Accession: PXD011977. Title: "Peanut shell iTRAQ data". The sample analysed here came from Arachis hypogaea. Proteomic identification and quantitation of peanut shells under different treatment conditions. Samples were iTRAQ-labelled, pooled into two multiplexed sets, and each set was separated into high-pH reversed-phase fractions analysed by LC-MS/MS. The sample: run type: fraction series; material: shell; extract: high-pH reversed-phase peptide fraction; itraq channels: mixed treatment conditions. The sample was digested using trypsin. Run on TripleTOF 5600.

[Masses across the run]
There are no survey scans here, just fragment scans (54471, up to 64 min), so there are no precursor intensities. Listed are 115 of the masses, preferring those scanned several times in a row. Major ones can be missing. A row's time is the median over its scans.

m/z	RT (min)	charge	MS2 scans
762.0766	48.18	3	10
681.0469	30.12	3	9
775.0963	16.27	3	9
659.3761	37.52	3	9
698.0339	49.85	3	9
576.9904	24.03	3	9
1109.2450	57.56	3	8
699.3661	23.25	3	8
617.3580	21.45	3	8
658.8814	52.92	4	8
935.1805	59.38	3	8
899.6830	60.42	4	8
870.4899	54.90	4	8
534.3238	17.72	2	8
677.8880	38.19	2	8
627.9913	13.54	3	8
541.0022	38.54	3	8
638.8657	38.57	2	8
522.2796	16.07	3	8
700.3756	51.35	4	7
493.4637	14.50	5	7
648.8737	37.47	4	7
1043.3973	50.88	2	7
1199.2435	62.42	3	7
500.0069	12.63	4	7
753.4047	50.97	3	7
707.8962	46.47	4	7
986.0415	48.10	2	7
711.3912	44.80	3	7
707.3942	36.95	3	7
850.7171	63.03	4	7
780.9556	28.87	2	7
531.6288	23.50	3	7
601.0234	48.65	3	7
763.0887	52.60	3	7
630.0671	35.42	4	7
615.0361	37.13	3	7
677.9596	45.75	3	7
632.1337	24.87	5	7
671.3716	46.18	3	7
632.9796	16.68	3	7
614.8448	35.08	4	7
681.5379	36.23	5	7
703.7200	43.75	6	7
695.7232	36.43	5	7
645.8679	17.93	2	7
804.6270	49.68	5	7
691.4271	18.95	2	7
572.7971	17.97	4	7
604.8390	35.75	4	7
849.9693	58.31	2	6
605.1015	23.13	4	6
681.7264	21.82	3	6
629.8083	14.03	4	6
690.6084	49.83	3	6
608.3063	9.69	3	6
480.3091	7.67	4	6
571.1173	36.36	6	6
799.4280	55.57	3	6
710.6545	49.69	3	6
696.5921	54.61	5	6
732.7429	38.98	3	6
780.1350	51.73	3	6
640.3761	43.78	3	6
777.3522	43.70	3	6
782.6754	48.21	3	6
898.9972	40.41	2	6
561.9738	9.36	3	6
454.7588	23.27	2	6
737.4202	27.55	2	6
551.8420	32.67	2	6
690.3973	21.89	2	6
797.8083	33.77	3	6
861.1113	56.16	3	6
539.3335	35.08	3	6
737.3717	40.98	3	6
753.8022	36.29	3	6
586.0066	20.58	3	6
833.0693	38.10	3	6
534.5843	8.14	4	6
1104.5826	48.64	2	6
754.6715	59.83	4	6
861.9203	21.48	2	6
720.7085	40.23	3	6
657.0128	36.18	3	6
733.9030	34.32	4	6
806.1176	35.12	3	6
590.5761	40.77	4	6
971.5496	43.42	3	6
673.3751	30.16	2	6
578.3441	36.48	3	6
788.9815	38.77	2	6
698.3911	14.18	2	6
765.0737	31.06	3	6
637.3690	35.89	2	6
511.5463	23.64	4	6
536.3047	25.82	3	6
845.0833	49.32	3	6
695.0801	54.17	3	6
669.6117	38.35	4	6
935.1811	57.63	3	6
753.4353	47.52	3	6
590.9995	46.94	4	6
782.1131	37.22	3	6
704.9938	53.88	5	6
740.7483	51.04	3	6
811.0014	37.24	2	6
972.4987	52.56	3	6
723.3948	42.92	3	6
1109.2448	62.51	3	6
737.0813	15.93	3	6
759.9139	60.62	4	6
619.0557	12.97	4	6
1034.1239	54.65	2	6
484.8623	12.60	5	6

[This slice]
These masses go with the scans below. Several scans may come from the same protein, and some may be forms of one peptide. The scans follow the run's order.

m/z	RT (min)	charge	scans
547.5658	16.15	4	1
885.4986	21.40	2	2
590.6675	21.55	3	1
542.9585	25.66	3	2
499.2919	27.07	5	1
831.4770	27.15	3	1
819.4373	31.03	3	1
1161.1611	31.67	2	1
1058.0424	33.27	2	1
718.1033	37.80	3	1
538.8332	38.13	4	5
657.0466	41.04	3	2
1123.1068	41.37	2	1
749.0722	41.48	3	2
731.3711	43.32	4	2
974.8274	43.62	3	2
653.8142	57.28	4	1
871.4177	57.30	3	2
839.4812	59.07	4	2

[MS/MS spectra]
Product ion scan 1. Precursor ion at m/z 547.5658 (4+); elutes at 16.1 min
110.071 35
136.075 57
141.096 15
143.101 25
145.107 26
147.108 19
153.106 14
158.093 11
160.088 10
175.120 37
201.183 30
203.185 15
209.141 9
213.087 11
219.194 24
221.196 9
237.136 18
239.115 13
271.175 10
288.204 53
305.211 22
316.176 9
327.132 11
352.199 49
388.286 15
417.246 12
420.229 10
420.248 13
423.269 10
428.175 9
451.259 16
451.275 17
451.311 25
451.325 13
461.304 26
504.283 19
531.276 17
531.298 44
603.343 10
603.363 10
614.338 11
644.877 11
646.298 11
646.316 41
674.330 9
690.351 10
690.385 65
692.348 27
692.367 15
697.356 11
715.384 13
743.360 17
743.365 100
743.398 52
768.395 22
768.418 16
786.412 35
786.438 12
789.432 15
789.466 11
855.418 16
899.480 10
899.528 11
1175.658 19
Peptide: LTHVYTAILK[+304.2054]PDNELR
Probability: 0.99
Close rivals: none close
Protein: Calnexin homolog (Ahy_A03g012339, A0A445DT61)
What each peak is: y1 (175.120) | y2 (288.204) | y3 (417.246) | y4 (531.298) | y5 (646.316) | y6 (743.365) | y7 (1175.658) | y8++ (644.877) | b3 (352.199) | b4 (451.259) | b5 (614.338) | b6 (715.384) | b7 (786.412) | y1-NH3 (158.093) | y2-NH3 (271.175) | b6-H2O (697.356) | b7-H2O (768.395) | a4 (423.269) | HV-CO internal (209.141) | PD internal (213.087) | HV internal (237.136) | TH internal (239.115) | PDN internal (327.132) | immonium H (110.071) | immonium Y (136.075) | intact tag (305.211)

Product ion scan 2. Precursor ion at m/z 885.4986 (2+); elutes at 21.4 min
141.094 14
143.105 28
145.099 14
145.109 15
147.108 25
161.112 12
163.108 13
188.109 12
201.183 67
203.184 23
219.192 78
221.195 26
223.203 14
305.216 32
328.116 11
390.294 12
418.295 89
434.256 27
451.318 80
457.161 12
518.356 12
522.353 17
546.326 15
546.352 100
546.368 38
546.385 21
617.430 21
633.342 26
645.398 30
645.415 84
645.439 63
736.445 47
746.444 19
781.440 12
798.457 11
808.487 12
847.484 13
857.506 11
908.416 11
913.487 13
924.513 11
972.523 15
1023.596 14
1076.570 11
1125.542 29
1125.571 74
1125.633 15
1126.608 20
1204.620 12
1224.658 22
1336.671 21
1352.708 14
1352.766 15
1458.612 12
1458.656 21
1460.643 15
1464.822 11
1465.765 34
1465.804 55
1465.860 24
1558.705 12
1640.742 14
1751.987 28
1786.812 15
Peptide: [+304.2054]-LQVPDDEFAK[+304.2054]
Probability: 0.99
Close rivals: none close
Protein: ubiquitinyl hydrolase 1 (Ahy_A07g031608, A0A445C4I0)
What each peak is: y1 (451.318) | y2 (522.353) | y4 (798.457) | y5 (913.487) | y7 (1125.571) | y8 (1224.658) | y9 (1352.708) | b1 (418.295) | b2 (546.352) | b3 (645.415) | b5 (857.506) | b6 (972.523) | y4-NH3 (781.440) | a2 (518.356) | a3 (617.430)

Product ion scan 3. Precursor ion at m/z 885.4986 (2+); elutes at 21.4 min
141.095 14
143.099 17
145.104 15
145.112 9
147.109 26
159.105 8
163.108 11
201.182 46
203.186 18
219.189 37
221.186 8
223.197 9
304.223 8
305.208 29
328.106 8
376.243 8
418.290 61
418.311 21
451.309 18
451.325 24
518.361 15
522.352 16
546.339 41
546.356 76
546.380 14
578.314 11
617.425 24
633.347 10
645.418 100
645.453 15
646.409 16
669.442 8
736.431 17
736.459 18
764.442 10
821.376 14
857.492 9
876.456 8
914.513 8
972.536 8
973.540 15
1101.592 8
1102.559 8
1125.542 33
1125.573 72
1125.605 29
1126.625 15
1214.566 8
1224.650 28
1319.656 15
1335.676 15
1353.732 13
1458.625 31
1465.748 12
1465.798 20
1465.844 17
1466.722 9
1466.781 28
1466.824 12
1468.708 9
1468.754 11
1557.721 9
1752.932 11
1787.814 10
The same precursor as scan 2 and at about the same time. Recurring here: that scan's b2, b3, b5, b6, y1, y2, y7 and y8.
Peptide: [+304.2054]-LQVPDDEFAK[+304.2054]
Probability: 0.99
Close rivals: none close
Protein: ubiquitinyl hydrolase 1 (Ahy_A07g031608, A0A445C4I0)
What each peak is: y1 (451.325) | y2 (522.352) | y7 (1125.573) | y8 (1224.650) | b1 (418.290) | b2 (546.356) | b3 (645.418) | b5 (857.492) | b6 (972.536) | b7 (1101.592) | b9 (1319.656) | y9-NH3 (1335.676) | a2 (518.361) | a3 (617.425)

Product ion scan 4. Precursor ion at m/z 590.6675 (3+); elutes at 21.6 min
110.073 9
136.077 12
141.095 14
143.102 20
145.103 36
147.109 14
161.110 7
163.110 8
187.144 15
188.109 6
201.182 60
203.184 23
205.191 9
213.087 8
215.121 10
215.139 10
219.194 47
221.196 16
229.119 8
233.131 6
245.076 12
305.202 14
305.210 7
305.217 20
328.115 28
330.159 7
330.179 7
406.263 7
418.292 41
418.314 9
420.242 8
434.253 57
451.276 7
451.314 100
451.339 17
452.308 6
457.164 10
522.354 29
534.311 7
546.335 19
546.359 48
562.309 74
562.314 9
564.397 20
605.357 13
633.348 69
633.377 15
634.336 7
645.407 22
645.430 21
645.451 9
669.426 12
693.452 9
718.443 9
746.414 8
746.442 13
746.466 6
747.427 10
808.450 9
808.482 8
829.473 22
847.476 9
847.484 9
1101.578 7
The same neutral mass as scan 2, at another charge and at about the same time. The peaks in common include scan 2's b1, b2, b3, y1 and y2.
Peptide: [+304.2054]-LQVPDDEFAK[+304.2054]
Probability: 0.99
Close rivals: none close
Protein: ubiquitinyl hydrolase 1 (Ahy_A07g031608, A0A445C4I0)
What each peak is: y1 (451.314) | y2 (522.354) | y3 (669.426) | b1 (418.292) | b2 (546.359) | b3 (645.430) | b7 (1101.578) | PDD internal (328.115)

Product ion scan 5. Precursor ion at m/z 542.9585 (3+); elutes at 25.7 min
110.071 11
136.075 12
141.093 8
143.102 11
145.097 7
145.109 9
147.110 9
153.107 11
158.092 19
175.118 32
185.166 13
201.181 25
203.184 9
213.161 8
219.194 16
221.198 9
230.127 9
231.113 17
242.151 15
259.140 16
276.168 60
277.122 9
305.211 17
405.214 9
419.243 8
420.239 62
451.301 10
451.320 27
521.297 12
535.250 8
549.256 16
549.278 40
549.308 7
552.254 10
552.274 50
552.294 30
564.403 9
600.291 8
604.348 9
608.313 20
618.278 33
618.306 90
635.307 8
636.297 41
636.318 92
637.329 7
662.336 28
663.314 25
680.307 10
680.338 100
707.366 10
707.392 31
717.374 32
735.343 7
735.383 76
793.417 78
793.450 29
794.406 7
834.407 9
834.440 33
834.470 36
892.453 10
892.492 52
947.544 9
Peptide: [+304.2054]-DESVVLQFETR
Probability: 0.99
Close rivals: none close
Protein: Calnexin homolog (Ahy_A03g012339, A0A445DT61)
What each peak is: y1 (175.118) | y2 (276.168) | y3 (405.214) | y4 (552.274) | y5 (680.338) | y6 (793.417) | y7 (892.492) | b1 (420.239) | b2 (549.278) | b3 (636.318) | b4 (735.383) | b5 (834.440) | b6 (947.544) | y1-NH3 (158.092) | y2-NH3 (259.140) | y4-NH3 (535.250) | y5-H2O (662.336) | y5-NH3 (663.314) | b3-H2O (618.306) | b4-H2O (717.374) | a2 (521.297) | a3 (608.313) | a4 (707.392) | VL-CO internal (185.166) | VL internal (213.161) | LQ internal (242.151) | intact tag (305.211)

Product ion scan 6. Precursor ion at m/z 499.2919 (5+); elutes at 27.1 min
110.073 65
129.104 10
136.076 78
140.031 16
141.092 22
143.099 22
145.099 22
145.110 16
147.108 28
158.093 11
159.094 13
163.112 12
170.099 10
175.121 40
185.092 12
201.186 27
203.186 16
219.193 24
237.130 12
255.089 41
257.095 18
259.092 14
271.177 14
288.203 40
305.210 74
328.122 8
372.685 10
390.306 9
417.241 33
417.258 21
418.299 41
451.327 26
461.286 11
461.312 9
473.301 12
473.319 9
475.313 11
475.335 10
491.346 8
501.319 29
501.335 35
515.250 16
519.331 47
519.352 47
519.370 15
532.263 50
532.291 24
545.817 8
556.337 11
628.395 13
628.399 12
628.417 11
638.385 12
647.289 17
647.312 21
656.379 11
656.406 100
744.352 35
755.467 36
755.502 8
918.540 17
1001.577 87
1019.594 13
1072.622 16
Relative to scan 1, the neutral mass is about 305.19 Da heavier. Recurring here: that scan's y1, y2 and y3.
Peptide: [+304.2054]-LTHVYTAILK[+304.2054]PDN[+0.9840]ELR
Probability: 0.98
Close rivals: none close
Protein: Calnexin homolog (Ahy_A03g012339, A0A445DT61)
What each peak is: y1 (175.121) | y2 (288.203) | y3 (417.241) | y4 (532.263) | y5 (647.289) | y6 (744.352) | y6++ (372.685) | b1 (418.299) | b2 (519.352) | b3 (656.406) | b4 (755.467) | b5 (918.540) | b6 (1019.594) | b7++ (545.817) | y1-NH3 (158.093) | y2-NH3 (271.177) | y4-NH3 (515.250) | b2-H2O (501.335) | b3-H2O (638.385) | b6-H2O (1001.577) | b7-H2O (1072.622) | a1 (390.306) | a2 (491.346) | a3 (628.399) | immonium H (110.073) | immonium Y (136.076)

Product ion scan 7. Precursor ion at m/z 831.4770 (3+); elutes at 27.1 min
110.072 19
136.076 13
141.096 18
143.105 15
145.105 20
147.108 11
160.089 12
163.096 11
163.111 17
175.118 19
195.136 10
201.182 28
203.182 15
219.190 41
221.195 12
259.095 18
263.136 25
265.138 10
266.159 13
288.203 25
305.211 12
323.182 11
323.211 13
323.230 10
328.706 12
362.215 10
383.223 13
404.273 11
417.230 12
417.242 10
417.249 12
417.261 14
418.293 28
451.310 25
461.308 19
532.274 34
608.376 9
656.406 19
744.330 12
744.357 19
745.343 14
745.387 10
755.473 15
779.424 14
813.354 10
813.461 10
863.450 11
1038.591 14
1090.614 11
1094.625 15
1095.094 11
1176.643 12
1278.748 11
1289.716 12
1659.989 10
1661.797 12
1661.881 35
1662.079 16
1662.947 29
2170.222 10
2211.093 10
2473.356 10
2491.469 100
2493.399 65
Same neutral mass as scan 6, at another charge and at about the same time. Recurring here: that scan's b1, b3, b4, y1, y2, y3, y4 and y6.
Peptide: [+304.2054]-LTHVYTAILK[+304.2054]PDN[+0.9840]ELR
Probability: 0.99
Close rivals: none close
Protein: Calnexin homolog (Ahy_A03g012339, A0A445DT61)
What each peak is: y1 (175.118) | y2 (288.203) | y3 (417.249) | y4 (532.274) | y6 (744.357) | y7 (1176.643) | y8 (1289.716) | b1 (418.293) | b3 (656.406) | b3++ (328.706) | b4 (755.473) | b7 (1090.614) | b13++ (1038.591) | b14-NH3++ (1094.625) | immonium H (110.072) | immonium Y (136.076) | intact tag (305.211)

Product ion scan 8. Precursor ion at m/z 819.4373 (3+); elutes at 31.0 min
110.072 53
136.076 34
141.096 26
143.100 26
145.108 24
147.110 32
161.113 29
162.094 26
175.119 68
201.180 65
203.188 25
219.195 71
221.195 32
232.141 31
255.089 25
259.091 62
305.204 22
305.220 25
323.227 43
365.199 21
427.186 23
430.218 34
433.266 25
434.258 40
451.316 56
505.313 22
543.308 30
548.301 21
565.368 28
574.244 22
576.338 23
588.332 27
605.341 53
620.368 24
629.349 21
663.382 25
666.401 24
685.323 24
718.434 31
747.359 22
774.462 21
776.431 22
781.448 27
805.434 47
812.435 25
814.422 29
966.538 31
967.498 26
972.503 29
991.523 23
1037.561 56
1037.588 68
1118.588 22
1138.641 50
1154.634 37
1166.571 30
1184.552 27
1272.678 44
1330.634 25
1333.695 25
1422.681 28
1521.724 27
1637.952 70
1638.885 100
Peptide: [+304.2054]-AMHSQILSIFNEDTGGK[+304.2054]
Probability: 0.75
Close rivals: other - 0.25
Protein: Phosphoinositide phosphatase SAC9 (Ahy_A03g011431, A0A445DQQ3), if the peptide is right
What each peak is: y1 (451.316) | y3 (565.368) | y4 (666.401) | y5 (781.448) | b5++ (430.218) | b7++ (543.308) | b8-H2O (1154.634) | immonium H (110.072)

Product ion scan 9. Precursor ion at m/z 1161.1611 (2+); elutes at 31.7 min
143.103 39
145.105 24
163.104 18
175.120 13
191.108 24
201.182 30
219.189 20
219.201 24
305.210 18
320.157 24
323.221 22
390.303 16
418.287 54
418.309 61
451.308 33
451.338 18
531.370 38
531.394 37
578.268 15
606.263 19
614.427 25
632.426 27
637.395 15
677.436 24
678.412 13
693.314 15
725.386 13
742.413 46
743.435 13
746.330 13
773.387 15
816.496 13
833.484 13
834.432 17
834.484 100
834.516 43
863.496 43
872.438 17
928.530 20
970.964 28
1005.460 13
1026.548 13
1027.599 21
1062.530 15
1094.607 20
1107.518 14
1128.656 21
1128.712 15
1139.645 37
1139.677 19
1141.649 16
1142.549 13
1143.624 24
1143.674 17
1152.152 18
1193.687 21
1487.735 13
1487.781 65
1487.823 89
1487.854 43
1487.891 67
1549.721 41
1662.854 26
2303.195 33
Peptide: [+304.2054]-IITSDPYVTVSVPQATVAR
Probability: 0.99
Close rivals: none close
Protein: Phospholipase D (Ahy_Scaffold1g107167, A0A444WUT3)
What each peak is: y1 (175.120) | y7 (742.413) | y9 (928.530) | y10 (1027.599) | y11 (1128.656) | y14 (1487.823) | b2 (531.370) | b3 (632.426) | b5 (834.484) | b7 (1094.607) | b8 (1193.687) | y7-NH3 (725.386) | b3-H2O (614.427) | a1 (390.303) | prec-H2O++ (1152.152)

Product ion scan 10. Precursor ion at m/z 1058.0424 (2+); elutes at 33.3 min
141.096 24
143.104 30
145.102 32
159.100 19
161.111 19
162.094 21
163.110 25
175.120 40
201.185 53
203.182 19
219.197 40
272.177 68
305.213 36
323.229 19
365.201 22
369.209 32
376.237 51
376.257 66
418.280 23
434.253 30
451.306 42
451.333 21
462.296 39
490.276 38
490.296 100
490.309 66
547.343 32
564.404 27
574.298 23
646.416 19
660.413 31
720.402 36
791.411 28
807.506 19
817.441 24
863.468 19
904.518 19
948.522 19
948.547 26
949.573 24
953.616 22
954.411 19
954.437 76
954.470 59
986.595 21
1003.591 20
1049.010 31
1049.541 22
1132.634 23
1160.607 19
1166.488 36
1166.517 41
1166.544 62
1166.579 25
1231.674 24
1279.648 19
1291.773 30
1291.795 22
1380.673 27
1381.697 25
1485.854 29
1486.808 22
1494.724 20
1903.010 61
Peptide: [+304.2054]-ANPFTLPDAYMASQQR via the M+1 peak
Probability: 0.75
Close rivals: other - 0.25
Protein: TBCC domain-containing protein 1 (Ahy_A06g026663, A0A445CL94), if the peptide is right
What each peak is: y1 (175.120) | y8 (954.437) | y10 (1166.517) | y12 (1380.673) | b1 (376.257) | b2 (490.296) | b6 (948.547) | b8 (1160.607) | b9 (1231.674) | b5-H2O (817.441) | a2 (462.296) | a8 (1132.634) | prec-NH3++ (1049.010) | intact tag (305.213)

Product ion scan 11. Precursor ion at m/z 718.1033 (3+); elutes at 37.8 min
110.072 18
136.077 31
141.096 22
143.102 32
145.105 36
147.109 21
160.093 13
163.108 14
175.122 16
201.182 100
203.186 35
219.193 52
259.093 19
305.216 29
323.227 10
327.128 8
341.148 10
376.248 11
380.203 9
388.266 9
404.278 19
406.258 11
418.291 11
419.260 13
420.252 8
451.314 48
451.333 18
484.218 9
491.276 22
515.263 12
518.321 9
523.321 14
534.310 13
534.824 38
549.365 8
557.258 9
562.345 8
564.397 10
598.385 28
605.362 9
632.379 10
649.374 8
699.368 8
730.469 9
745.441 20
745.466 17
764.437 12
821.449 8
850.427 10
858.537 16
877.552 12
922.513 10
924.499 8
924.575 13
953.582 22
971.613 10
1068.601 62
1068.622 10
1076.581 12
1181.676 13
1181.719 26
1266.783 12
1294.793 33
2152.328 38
Peptide: [+304.2054]-TK[+304.2054]DDILLFFK[+304.2054]
Probability: 0.90
Close rivals: none close
Protein: ubiquitinyl hydrolase 1 (Ahy_A07g031608, A0A445C4I0)
What each peak is: y1 (451.314) | y2 (598.385) | y3 (745.466) | y4 (858.537) | y5 (971.613) | b1 (406.258) | b3 (953.582) | b4 (1068.622) | b5 (1181.719) | b6 (1294.793) | y8-NH3++ (649.374) | a6 (1266.783)

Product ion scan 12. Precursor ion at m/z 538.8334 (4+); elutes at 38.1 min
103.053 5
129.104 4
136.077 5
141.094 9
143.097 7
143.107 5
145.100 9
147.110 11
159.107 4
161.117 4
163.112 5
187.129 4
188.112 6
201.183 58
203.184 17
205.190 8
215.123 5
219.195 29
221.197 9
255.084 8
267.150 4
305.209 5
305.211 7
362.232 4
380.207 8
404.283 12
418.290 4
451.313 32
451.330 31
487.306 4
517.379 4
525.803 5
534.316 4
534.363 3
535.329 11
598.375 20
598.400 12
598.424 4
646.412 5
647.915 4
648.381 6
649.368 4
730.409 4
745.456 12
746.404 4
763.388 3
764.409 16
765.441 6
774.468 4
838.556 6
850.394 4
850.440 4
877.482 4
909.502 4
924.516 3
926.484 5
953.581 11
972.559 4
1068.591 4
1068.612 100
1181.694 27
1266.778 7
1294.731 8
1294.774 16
Same neutral mass as scan 11, in a different charge state and at about the same time. Recurring here: scan 11's b3, b4, b5, b6, y1, y2 and y3.
Peptide: [+304.2054]-TK[+304.2054]DDILLFFK[+304.2054]
Probability: 0.99
Close rivals: none close
Protein: ubiquitinyl hydrolase 1 (Ahy_A07g031608, A0A445C4I0)
What each peak is: y1 (451.313) | y2 (598.375) | y3 (745.456) | b2 (838.556) | b3 (953.581) | b4 (1068.612) | b5 (1181.694) | b6 (1294.774) | y8-NH3++ (649.368) | b4-H2O++ (525.803) | a6 (1266.778) | intact tag (305.211)

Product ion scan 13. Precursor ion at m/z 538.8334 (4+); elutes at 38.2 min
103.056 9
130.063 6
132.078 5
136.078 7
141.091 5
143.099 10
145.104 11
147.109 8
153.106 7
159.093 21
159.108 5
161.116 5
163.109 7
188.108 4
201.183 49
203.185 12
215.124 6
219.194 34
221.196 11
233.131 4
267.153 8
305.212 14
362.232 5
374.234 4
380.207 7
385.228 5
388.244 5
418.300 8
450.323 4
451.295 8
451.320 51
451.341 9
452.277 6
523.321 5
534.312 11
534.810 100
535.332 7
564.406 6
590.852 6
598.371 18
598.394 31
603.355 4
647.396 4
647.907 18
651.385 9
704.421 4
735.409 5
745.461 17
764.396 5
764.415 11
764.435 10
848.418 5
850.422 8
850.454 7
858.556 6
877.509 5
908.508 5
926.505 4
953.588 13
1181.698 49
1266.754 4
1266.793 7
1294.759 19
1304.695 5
Same precursor as scan 12 and at about the same time. The peaks in common include scan 12's b3, b5, b6, y1 and y3.
Peptide: [+304.2054]-TK[+304.2054]DDILLFFK[+304.2054]
Probability: 0.99
Close rivals: none close
Protein: ubiquitinyl hydrolase 1 (Ahy_A07g031608, A0A445C4I0)
What each peak is: y1 (451.320) | y2 (598.394) | y3 (745.461) | y4 (858.556) | b3 (953.588) | b4++ (534.810) | b5 (1181.698) | b6 (1294.759) | b6++ (647.907) | a6 (1266.793) | intact tag (305.212)

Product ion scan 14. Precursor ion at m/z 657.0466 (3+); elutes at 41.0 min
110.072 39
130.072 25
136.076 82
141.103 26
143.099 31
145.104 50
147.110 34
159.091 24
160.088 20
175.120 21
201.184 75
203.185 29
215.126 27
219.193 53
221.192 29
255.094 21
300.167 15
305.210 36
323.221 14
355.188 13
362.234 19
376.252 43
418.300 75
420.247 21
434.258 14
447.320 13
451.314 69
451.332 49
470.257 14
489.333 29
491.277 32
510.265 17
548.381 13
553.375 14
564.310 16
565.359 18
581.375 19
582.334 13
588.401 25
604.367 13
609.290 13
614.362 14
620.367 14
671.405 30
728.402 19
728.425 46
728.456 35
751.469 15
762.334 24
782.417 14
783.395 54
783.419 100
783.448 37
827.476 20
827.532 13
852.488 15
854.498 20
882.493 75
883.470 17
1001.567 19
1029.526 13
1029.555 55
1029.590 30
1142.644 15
Peptide: [+304.2054]-LYSDVFIVGGYK[+304.2054]
Probability: 0.99
Close rivals: none close
Protein: ubiquitinyl hydrolase 1 (Ahy_A07g031608, A0A445C4I0)
What each peak is: y1 (451.314) | y3 (671.405) | y4 (728.425) | b1 (418.300) | b4 (783.419) | b5 (882.493) | b6 (1029.555) | b7 (1142.644) | a2 (553.375) | a5 (854.498) | a6 (1001.567) | immonium Y (136.076)

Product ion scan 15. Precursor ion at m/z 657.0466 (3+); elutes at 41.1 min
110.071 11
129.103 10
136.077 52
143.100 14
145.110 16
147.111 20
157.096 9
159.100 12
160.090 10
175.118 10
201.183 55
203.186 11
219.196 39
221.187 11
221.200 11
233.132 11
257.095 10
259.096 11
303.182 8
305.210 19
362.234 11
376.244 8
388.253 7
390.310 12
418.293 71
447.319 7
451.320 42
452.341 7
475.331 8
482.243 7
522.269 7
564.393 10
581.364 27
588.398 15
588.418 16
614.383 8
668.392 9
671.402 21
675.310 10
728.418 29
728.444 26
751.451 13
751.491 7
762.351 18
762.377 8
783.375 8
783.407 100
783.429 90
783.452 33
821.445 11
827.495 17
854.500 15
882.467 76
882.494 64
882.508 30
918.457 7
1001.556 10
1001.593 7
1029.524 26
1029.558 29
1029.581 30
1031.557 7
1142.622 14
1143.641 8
Same precursor as scan 14 and at about the same time. The peaks in common include scan 14's b1, b4, b5, b6, b7, y1, y3 and y4.
Peptide: [+304.2054]-LYSDVFIVGGYK[+304.2054]
Probability: 0.99
Close rivals: none close
Protein: ubiquitinyl hydrolase 1 (Ahy_A07g031608, A0A445C4I0)
What each peak is: y1 (451.320) | y2 (614.383) | y3 (671.402) | y4 (728.418) | y5 (827.495) | b1 (418.293) | b2 (581.364) | b3 (668.392) | b4 (783.429) | b5 (882.494) | b6 (1029.558) | b7 (1142.622) | a5 (854.500) | immonium Y (136.077)

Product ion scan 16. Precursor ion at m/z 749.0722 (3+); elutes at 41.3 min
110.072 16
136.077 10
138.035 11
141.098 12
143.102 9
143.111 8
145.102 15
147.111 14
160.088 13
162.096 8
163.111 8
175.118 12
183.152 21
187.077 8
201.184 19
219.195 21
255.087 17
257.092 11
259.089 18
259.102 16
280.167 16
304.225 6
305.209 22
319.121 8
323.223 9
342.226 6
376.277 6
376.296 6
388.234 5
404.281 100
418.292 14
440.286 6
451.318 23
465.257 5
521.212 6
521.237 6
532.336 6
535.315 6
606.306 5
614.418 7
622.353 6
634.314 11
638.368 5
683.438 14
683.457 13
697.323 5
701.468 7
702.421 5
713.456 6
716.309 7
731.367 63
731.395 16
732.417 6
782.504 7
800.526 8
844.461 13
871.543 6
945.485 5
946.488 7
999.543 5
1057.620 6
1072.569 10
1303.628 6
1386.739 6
Peptide: [+304.2054]-VPISVAADDQTLPIC[+57.0215]WR
Probability: 0.99
Close rivals: none close
Protein: Aspartic proteinase Asp1 (Ahy_B03g063762, A0A444ZXX4)
What each peak is: y1 (175.118) | y3 (521.237) | y4 (634.314) | y5 (731.367) | y6 (844.461) | y7 (945.485) | y10 (1303.628) | b1 (404.281) | b3 (614.418) | b5 (800.526) | b6 (871.543) | b8 (1057.620) | b4-H2O (683.438) | b5-H2O (782.504)

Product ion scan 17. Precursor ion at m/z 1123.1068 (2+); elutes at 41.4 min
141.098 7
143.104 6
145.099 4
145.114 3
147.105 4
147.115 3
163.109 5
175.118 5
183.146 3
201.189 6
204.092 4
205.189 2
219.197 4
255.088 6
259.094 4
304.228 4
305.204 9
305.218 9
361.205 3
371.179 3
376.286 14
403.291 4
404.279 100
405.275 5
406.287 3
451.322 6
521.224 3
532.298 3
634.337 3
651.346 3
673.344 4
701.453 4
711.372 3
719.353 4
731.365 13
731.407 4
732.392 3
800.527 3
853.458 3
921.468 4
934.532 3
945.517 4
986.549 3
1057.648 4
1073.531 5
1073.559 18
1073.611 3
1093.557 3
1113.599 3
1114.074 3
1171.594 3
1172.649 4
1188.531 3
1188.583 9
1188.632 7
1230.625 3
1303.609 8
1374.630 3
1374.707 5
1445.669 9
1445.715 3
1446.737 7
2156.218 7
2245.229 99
Same neutral mass as scan 16, in a different charge state and at about the same time. The peaks in common include that scan's b1, b5, y1, y3, y5 and y10.
Peptide: [+304.2054]-VPISVAADDQTLPIC[+57.0215]WR
Probability: 0.99
Close rivals: none close
Protein: Aspartic proteinase Asp1 (Ahy_B03g063762, A0A444ZXX4)
What each peak is: y1 (175.118) | y2 (361.205) | y3 (521.224) | y5 (731.365) | y8 (1073.559) | y9 (1188.583) | y10 (1303.609) | y11 (1374.630) | y12 (1445.669) | y16++ (921.468) | b1 (404.279) | b4 (701.453) | b5 (800.527) | b9 (1172.649) | a1 (376.286) | prec-H2O++ (1114.074)

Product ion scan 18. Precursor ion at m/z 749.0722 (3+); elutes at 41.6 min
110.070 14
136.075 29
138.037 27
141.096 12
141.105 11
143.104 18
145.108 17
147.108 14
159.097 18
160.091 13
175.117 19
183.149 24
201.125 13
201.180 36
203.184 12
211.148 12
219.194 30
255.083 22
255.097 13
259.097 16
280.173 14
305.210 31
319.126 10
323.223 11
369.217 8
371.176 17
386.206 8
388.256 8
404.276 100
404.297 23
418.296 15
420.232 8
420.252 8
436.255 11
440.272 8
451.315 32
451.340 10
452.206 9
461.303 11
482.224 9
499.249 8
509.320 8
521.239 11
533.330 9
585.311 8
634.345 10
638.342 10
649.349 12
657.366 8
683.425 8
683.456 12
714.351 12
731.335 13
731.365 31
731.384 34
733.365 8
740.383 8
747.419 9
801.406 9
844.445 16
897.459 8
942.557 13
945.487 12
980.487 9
The same precursor as scan 16 and at about the same time. The peaks in common include that scan's b1, y1, y5, y6 and y7.
Peptide: [+304.2054]-VPISVAADDQTLPIC[+57.0215]WR
Probability: 0.90
Close rivals: none close
Protein: Aspartic proteinase Asp1 (Ahy_B03g063762, A0A444ZXX4)
What each peak is: y1 (175.117) | y5 (731.365) | y6 (844.445) | y7 (945.487) | b1 (404.276) | b4-H2O (683.425) | intact tag (305.210)

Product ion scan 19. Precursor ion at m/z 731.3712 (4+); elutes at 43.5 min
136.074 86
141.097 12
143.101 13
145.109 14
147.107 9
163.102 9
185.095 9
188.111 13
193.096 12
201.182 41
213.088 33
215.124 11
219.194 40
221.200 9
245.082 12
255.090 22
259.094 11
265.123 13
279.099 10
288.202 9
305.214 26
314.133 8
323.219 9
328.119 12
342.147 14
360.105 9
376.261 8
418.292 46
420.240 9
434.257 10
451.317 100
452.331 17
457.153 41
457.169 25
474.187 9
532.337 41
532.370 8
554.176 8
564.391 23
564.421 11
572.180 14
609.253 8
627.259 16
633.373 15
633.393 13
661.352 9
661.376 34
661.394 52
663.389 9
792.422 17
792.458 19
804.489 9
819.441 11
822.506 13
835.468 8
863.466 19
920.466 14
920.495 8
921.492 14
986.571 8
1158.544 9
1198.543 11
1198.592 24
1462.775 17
Peptide: [+304.2054]-LNEMAGYDPDEDIGLYEEIK[+304.2054]
Probability: 0.99
Close rivals: none close
Protein: ubiquitinyl hydrolase 1 (Ahy_A07g031608, A0A445C4I0)
What each peak is: y1 (451.317) | y2 (564.391) | y13++ (920.466) | b1 (418.292) | b2 (532.337) | b3 (661.376) | b4 (792.422) | b5 (863.466) | b6 (920.495) | b8 (1198.592) | y4-H2O (804.489) | a3 (633.393) | a5 (835.468) | DED internal (360.105) | DPDE internal (457.153) | PDEDIG internal (627.259) | immonium Y (136.074) | intact tag (305.214)

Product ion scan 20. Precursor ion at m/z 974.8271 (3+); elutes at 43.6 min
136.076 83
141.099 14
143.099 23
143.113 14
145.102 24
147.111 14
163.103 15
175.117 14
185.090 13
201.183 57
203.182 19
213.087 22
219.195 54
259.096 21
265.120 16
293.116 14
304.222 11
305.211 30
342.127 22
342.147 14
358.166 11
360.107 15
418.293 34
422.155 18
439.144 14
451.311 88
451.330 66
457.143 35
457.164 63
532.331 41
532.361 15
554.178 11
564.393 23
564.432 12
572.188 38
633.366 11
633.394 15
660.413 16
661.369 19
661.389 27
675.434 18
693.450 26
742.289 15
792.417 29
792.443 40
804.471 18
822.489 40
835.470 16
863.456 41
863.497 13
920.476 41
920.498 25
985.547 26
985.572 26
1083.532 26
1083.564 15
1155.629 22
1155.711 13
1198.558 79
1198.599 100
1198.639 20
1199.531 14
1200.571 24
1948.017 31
The same neutral mass as scan 19, in a different charge state and at about the same time. Shared peaks include that scan's b1, b2, b3, b4, b5, b6, y1 and y2.
Peptide: [+304.2054]-LNEMAGYDPDEDIGLYEEIK[+304.2054]
Probability: 0.99
Close rivals: none close
Protein: ubiquitinyl hydrolase 1 (Ahy_A07g031608, A0A445C4I0)
What each peak is: y1 (451.311) | y2 (564.393) | y3 (693.450) | y4 (822.489) | y5 (985.547) | y7 (1155.629) | b1 (418.293) | b2 (532.331) | b3 (661.389) | b4 (792.417) | b5 (863.456) | b6 (920.476) | b7 (1083.532) | b8 (1198.558) | y3-H2O (675.434) | y4-H2O (804.471) | a3 (633.394) | PDE internal (342.127) | YEE internal (422.155) | immonium Y (136.076) | intact tag (305.211)

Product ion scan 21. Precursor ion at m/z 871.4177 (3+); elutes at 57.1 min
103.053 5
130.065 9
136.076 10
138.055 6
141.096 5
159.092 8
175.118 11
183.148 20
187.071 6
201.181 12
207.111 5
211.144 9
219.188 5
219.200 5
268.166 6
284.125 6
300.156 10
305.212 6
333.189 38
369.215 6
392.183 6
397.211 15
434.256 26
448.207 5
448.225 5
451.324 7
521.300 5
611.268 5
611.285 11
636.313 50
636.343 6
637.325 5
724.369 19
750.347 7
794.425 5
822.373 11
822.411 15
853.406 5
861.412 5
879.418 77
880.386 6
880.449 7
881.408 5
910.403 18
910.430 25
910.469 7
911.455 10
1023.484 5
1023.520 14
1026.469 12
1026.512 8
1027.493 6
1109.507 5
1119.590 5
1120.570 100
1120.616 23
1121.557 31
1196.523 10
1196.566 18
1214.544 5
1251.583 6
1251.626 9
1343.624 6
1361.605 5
Peptide: [+304.2054]-ESDWGFTSFMPLGELYDASR
Probability: 0.99
Close rivals: none close
Protein: ubiquitinyl hydrolase 1 (Ahy_A07g031608, A0A445C4I0)
What each peak is: y1 (175.118) | y3 (333.189) | y4 (448.207) | y5 (611.285) | y6 (724.369) | y7 (853.406) | y8 (910.430) | y9 (1023.520) | y10 (1120.570) | y11 (1251.583) | b1 (434.256) | b3 (636.313) | b5 (879.418) | b6 (1026.469) | b8 (1214.544) | b9 (1361.605) | b5-H2O (861.412) | b7-H2O (1109.507) | b8-H2O (1196.566) | b9-H2O (1343.624) | PL-CO internal (183.148) | GE internal (187.071) | PL internal (211.144) | PLG internal (268.166) | LGE internal (300.156) | LYD internal (392.183) | PLGE internal (397.211) | immonium Y (136.076) | immonium W (159.092) | intact tag (305.212)

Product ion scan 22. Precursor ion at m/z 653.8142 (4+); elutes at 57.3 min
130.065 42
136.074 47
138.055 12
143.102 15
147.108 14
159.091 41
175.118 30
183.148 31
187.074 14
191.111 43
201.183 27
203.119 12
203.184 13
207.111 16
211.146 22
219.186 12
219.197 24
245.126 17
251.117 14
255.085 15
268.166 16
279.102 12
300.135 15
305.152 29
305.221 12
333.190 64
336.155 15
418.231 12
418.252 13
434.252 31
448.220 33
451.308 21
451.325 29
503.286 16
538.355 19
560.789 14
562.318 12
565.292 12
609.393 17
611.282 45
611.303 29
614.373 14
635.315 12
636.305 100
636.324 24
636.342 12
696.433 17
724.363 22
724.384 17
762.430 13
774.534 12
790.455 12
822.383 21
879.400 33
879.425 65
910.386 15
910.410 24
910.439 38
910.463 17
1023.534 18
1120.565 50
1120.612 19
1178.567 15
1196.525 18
Same neutral mass as scan 21, in a different charge state and at about the same time. Shared peaks include that scan's b5, y1, y3, y5, y6, y8, y9 and y10.
Peptide: [+304.2054]-ESDWGFTSFMPLGELYDASR
Probability: 0.99
Close rivals: none close
Protein: ubiquitinyl hydrolase 1 (Ahy_A07g031608, A0A445C4I0)
What each peak is: y1 (175.118) | y3 (333.190) | y4 (448.220) | y5 (611.282) | y6 (724.363) | y8 (910.439) | y9 (1023.534) | y10 (1120.565) | y10++ (560.789) | b1 (434.252) | b3 (636.324) | b4 (822.383) | b5 (879.425) | y2-NH3 (245.126) | b2-H2O (503.286) | PLG internal (268.166) | FTS internal (336.155) | immonium Y (136.074) | immonium W (159.091)

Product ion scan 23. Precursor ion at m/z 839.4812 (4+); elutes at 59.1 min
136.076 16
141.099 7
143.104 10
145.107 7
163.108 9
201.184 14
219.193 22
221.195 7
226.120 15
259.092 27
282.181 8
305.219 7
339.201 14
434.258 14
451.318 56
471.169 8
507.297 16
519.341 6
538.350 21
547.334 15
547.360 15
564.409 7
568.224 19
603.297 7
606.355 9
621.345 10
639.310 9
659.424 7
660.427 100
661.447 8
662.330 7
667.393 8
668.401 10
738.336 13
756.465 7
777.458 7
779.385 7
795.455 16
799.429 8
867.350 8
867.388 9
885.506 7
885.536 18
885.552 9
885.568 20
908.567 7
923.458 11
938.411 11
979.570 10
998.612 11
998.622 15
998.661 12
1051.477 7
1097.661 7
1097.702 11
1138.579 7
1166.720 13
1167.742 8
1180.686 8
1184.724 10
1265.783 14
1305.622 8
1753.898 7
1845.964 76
Peptide: [+304.2054]-ELIPQLVSVILPPDEEVAEALQESK[+304.2054]
Probability: 0.99
Close rivals: none close
Protein: E3 ubiquitin-protein ligase (Ahy_A04g019817, A0A445DGL9)
What each peak is: y1 (451.318) | y2 (538.350) | y3 (667.393) | y4 (795.455) | y6 (979.570) | y14 (1845.964) | y14++ (923.458) | b1 (434.258) | b2 (547.334) | b3 (660.427) | b5 (885.536) | b6 (998.622) | b7 (1097.702) | b8 (1184.724) | b8-H2O (1166.720) | b9-H2O (1265.783) | a2 (519.341) | PQ internal (226.120) | EE internal (259.092) | IPQ internal (339.201) | PPDEE internal (568.224)

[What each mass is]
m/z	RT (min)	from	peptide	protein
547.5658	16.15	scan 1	LTHVYTAILK[+304.2054]PDNELR	Calnexin homolog (A0A445DT61)
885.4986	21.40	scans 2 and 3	[+304.2054]-LQVPDDEFAK[+304.2054]	ubiquitinyl hydrolase 1 (A0A445C4I0)
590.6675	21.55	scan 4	[+304.2054]-LQVPDDEFAK[+304.2054]	ubiquitinyl hydrolase 1 (A0A445C4I0)
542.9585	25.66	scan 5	[+304.2054]-DESVVLQFETR	Calnexin homolog (A0A445DT61)
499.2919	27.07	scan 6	[+304.2054]-LTHVYTAILK[+304.2054]PDN[+0.9840]ELR	Calnexin homolog (A0A445DT61)
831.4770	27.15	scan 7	[+304.2054]-LTHVYTAILK[+304.2054]PDN[+0.9840]ELR	Calnexin homolog (A0A445DT61)
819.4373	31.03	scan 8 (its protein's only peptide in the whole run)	[+304.2054]-AMHSQILSIFNEDTGGK[+304.2054] (uncertain)	Phosphoinositide phosphatase SAC9 (A0A445DQQ3), if the peptide is right (rests on one peptide)
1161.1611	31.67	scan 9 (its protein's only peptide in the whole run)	[+304.2054]-IITSDPYVTVSVPQATVAR	Phospholipase D (A0A444WUT3) (rests on one peptide)
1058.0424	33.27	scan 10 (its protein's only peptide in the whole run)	[+304.2054]-ANPFTLPDAYMASQQR via the M+1 peak (uncertain)	TBCC domain-containing protein 1 (A0A445CL94), if the peptide is right (rests on one peptide)
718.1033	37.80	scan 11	[+304.2054]-TK[+304.2054]DDILLFFK[+304.2054]	ubiquitinyl hydrolase 1 (A0A445C4I0)
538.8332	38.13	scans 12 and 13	[+304.2054]-TK[+304.2054]DDILLFFK[+304.2054]	ubiquitinyl hydrolase 1 (A0A445C4I0)
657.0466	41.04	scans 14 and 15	[+304.2054]-LYSDVFIVGGYK[+304.2054]	ubiquitinyl hydrolase 1 (A0A445C4I0)
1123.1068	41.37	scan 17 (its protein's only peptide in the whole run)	[+304.2054]-VPISVAADDQTLPIC[+57.0215]WR	Aspartic proteinase Asp1 (A0A444ZXX4) (rests on one peptide)
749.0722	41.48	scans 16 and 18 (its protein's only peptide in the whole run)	[+304.2054]-VPISVAADDQTLPIC[+57.0215]WR	Aspartic proteinase Asp1 (A0A444ZXX4) (rests on one peptide)
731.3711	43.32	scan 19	[+304.2054]-LNEMAGYDPDEDIGLYEEIK[+304.2054]	ubiquitinyl hydrolase 1 (A0A445C4I0)
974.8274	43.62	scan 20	[+304.2054]-LNEMAGYDPDEDIGLYEEIK[+304.2054]	ubiquitinyl hydrolase 1 (A0A445C4I0)
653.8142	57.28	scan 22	[+304.2054]-ESDWGFTSFMPLGELYDASR	ubiquitinyl hydrolase 1 (A0A445C4I0)
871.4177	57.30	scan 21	[+304.2054]-ESDWGFTSFMPLGELYDASR	ubiquitinyl hydrolase 1 (A0A445C4I0)
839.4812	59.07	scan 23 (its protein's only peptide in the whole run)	[+304.2054]-ELIPQLVSVILPPDEEVAEALQESK[+304.2054]	E3 ubiquitin-protein ligase (A0A445DGL9) (rests on one peptide)

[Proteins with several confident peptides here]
- Scans 1, 5, 6 and 7: 2 peptides of Calnexin homolog (Ahy_A03g012339, A0A445DT61). These scans cover residues 97-107 and 185-200 of its 542 residues.
- Scans 2, 3, 4, 11, 12, 13, 14, 15, 19, 20, 21 and 22: 5 peptides of ubiquitinyl hydrolase 1 (Ahy_A07g031608, A0A445C4I0). These scans cover residues 72-83, 146-165, 688-697, 727-746 and 1097-1106 of its 1173 residues.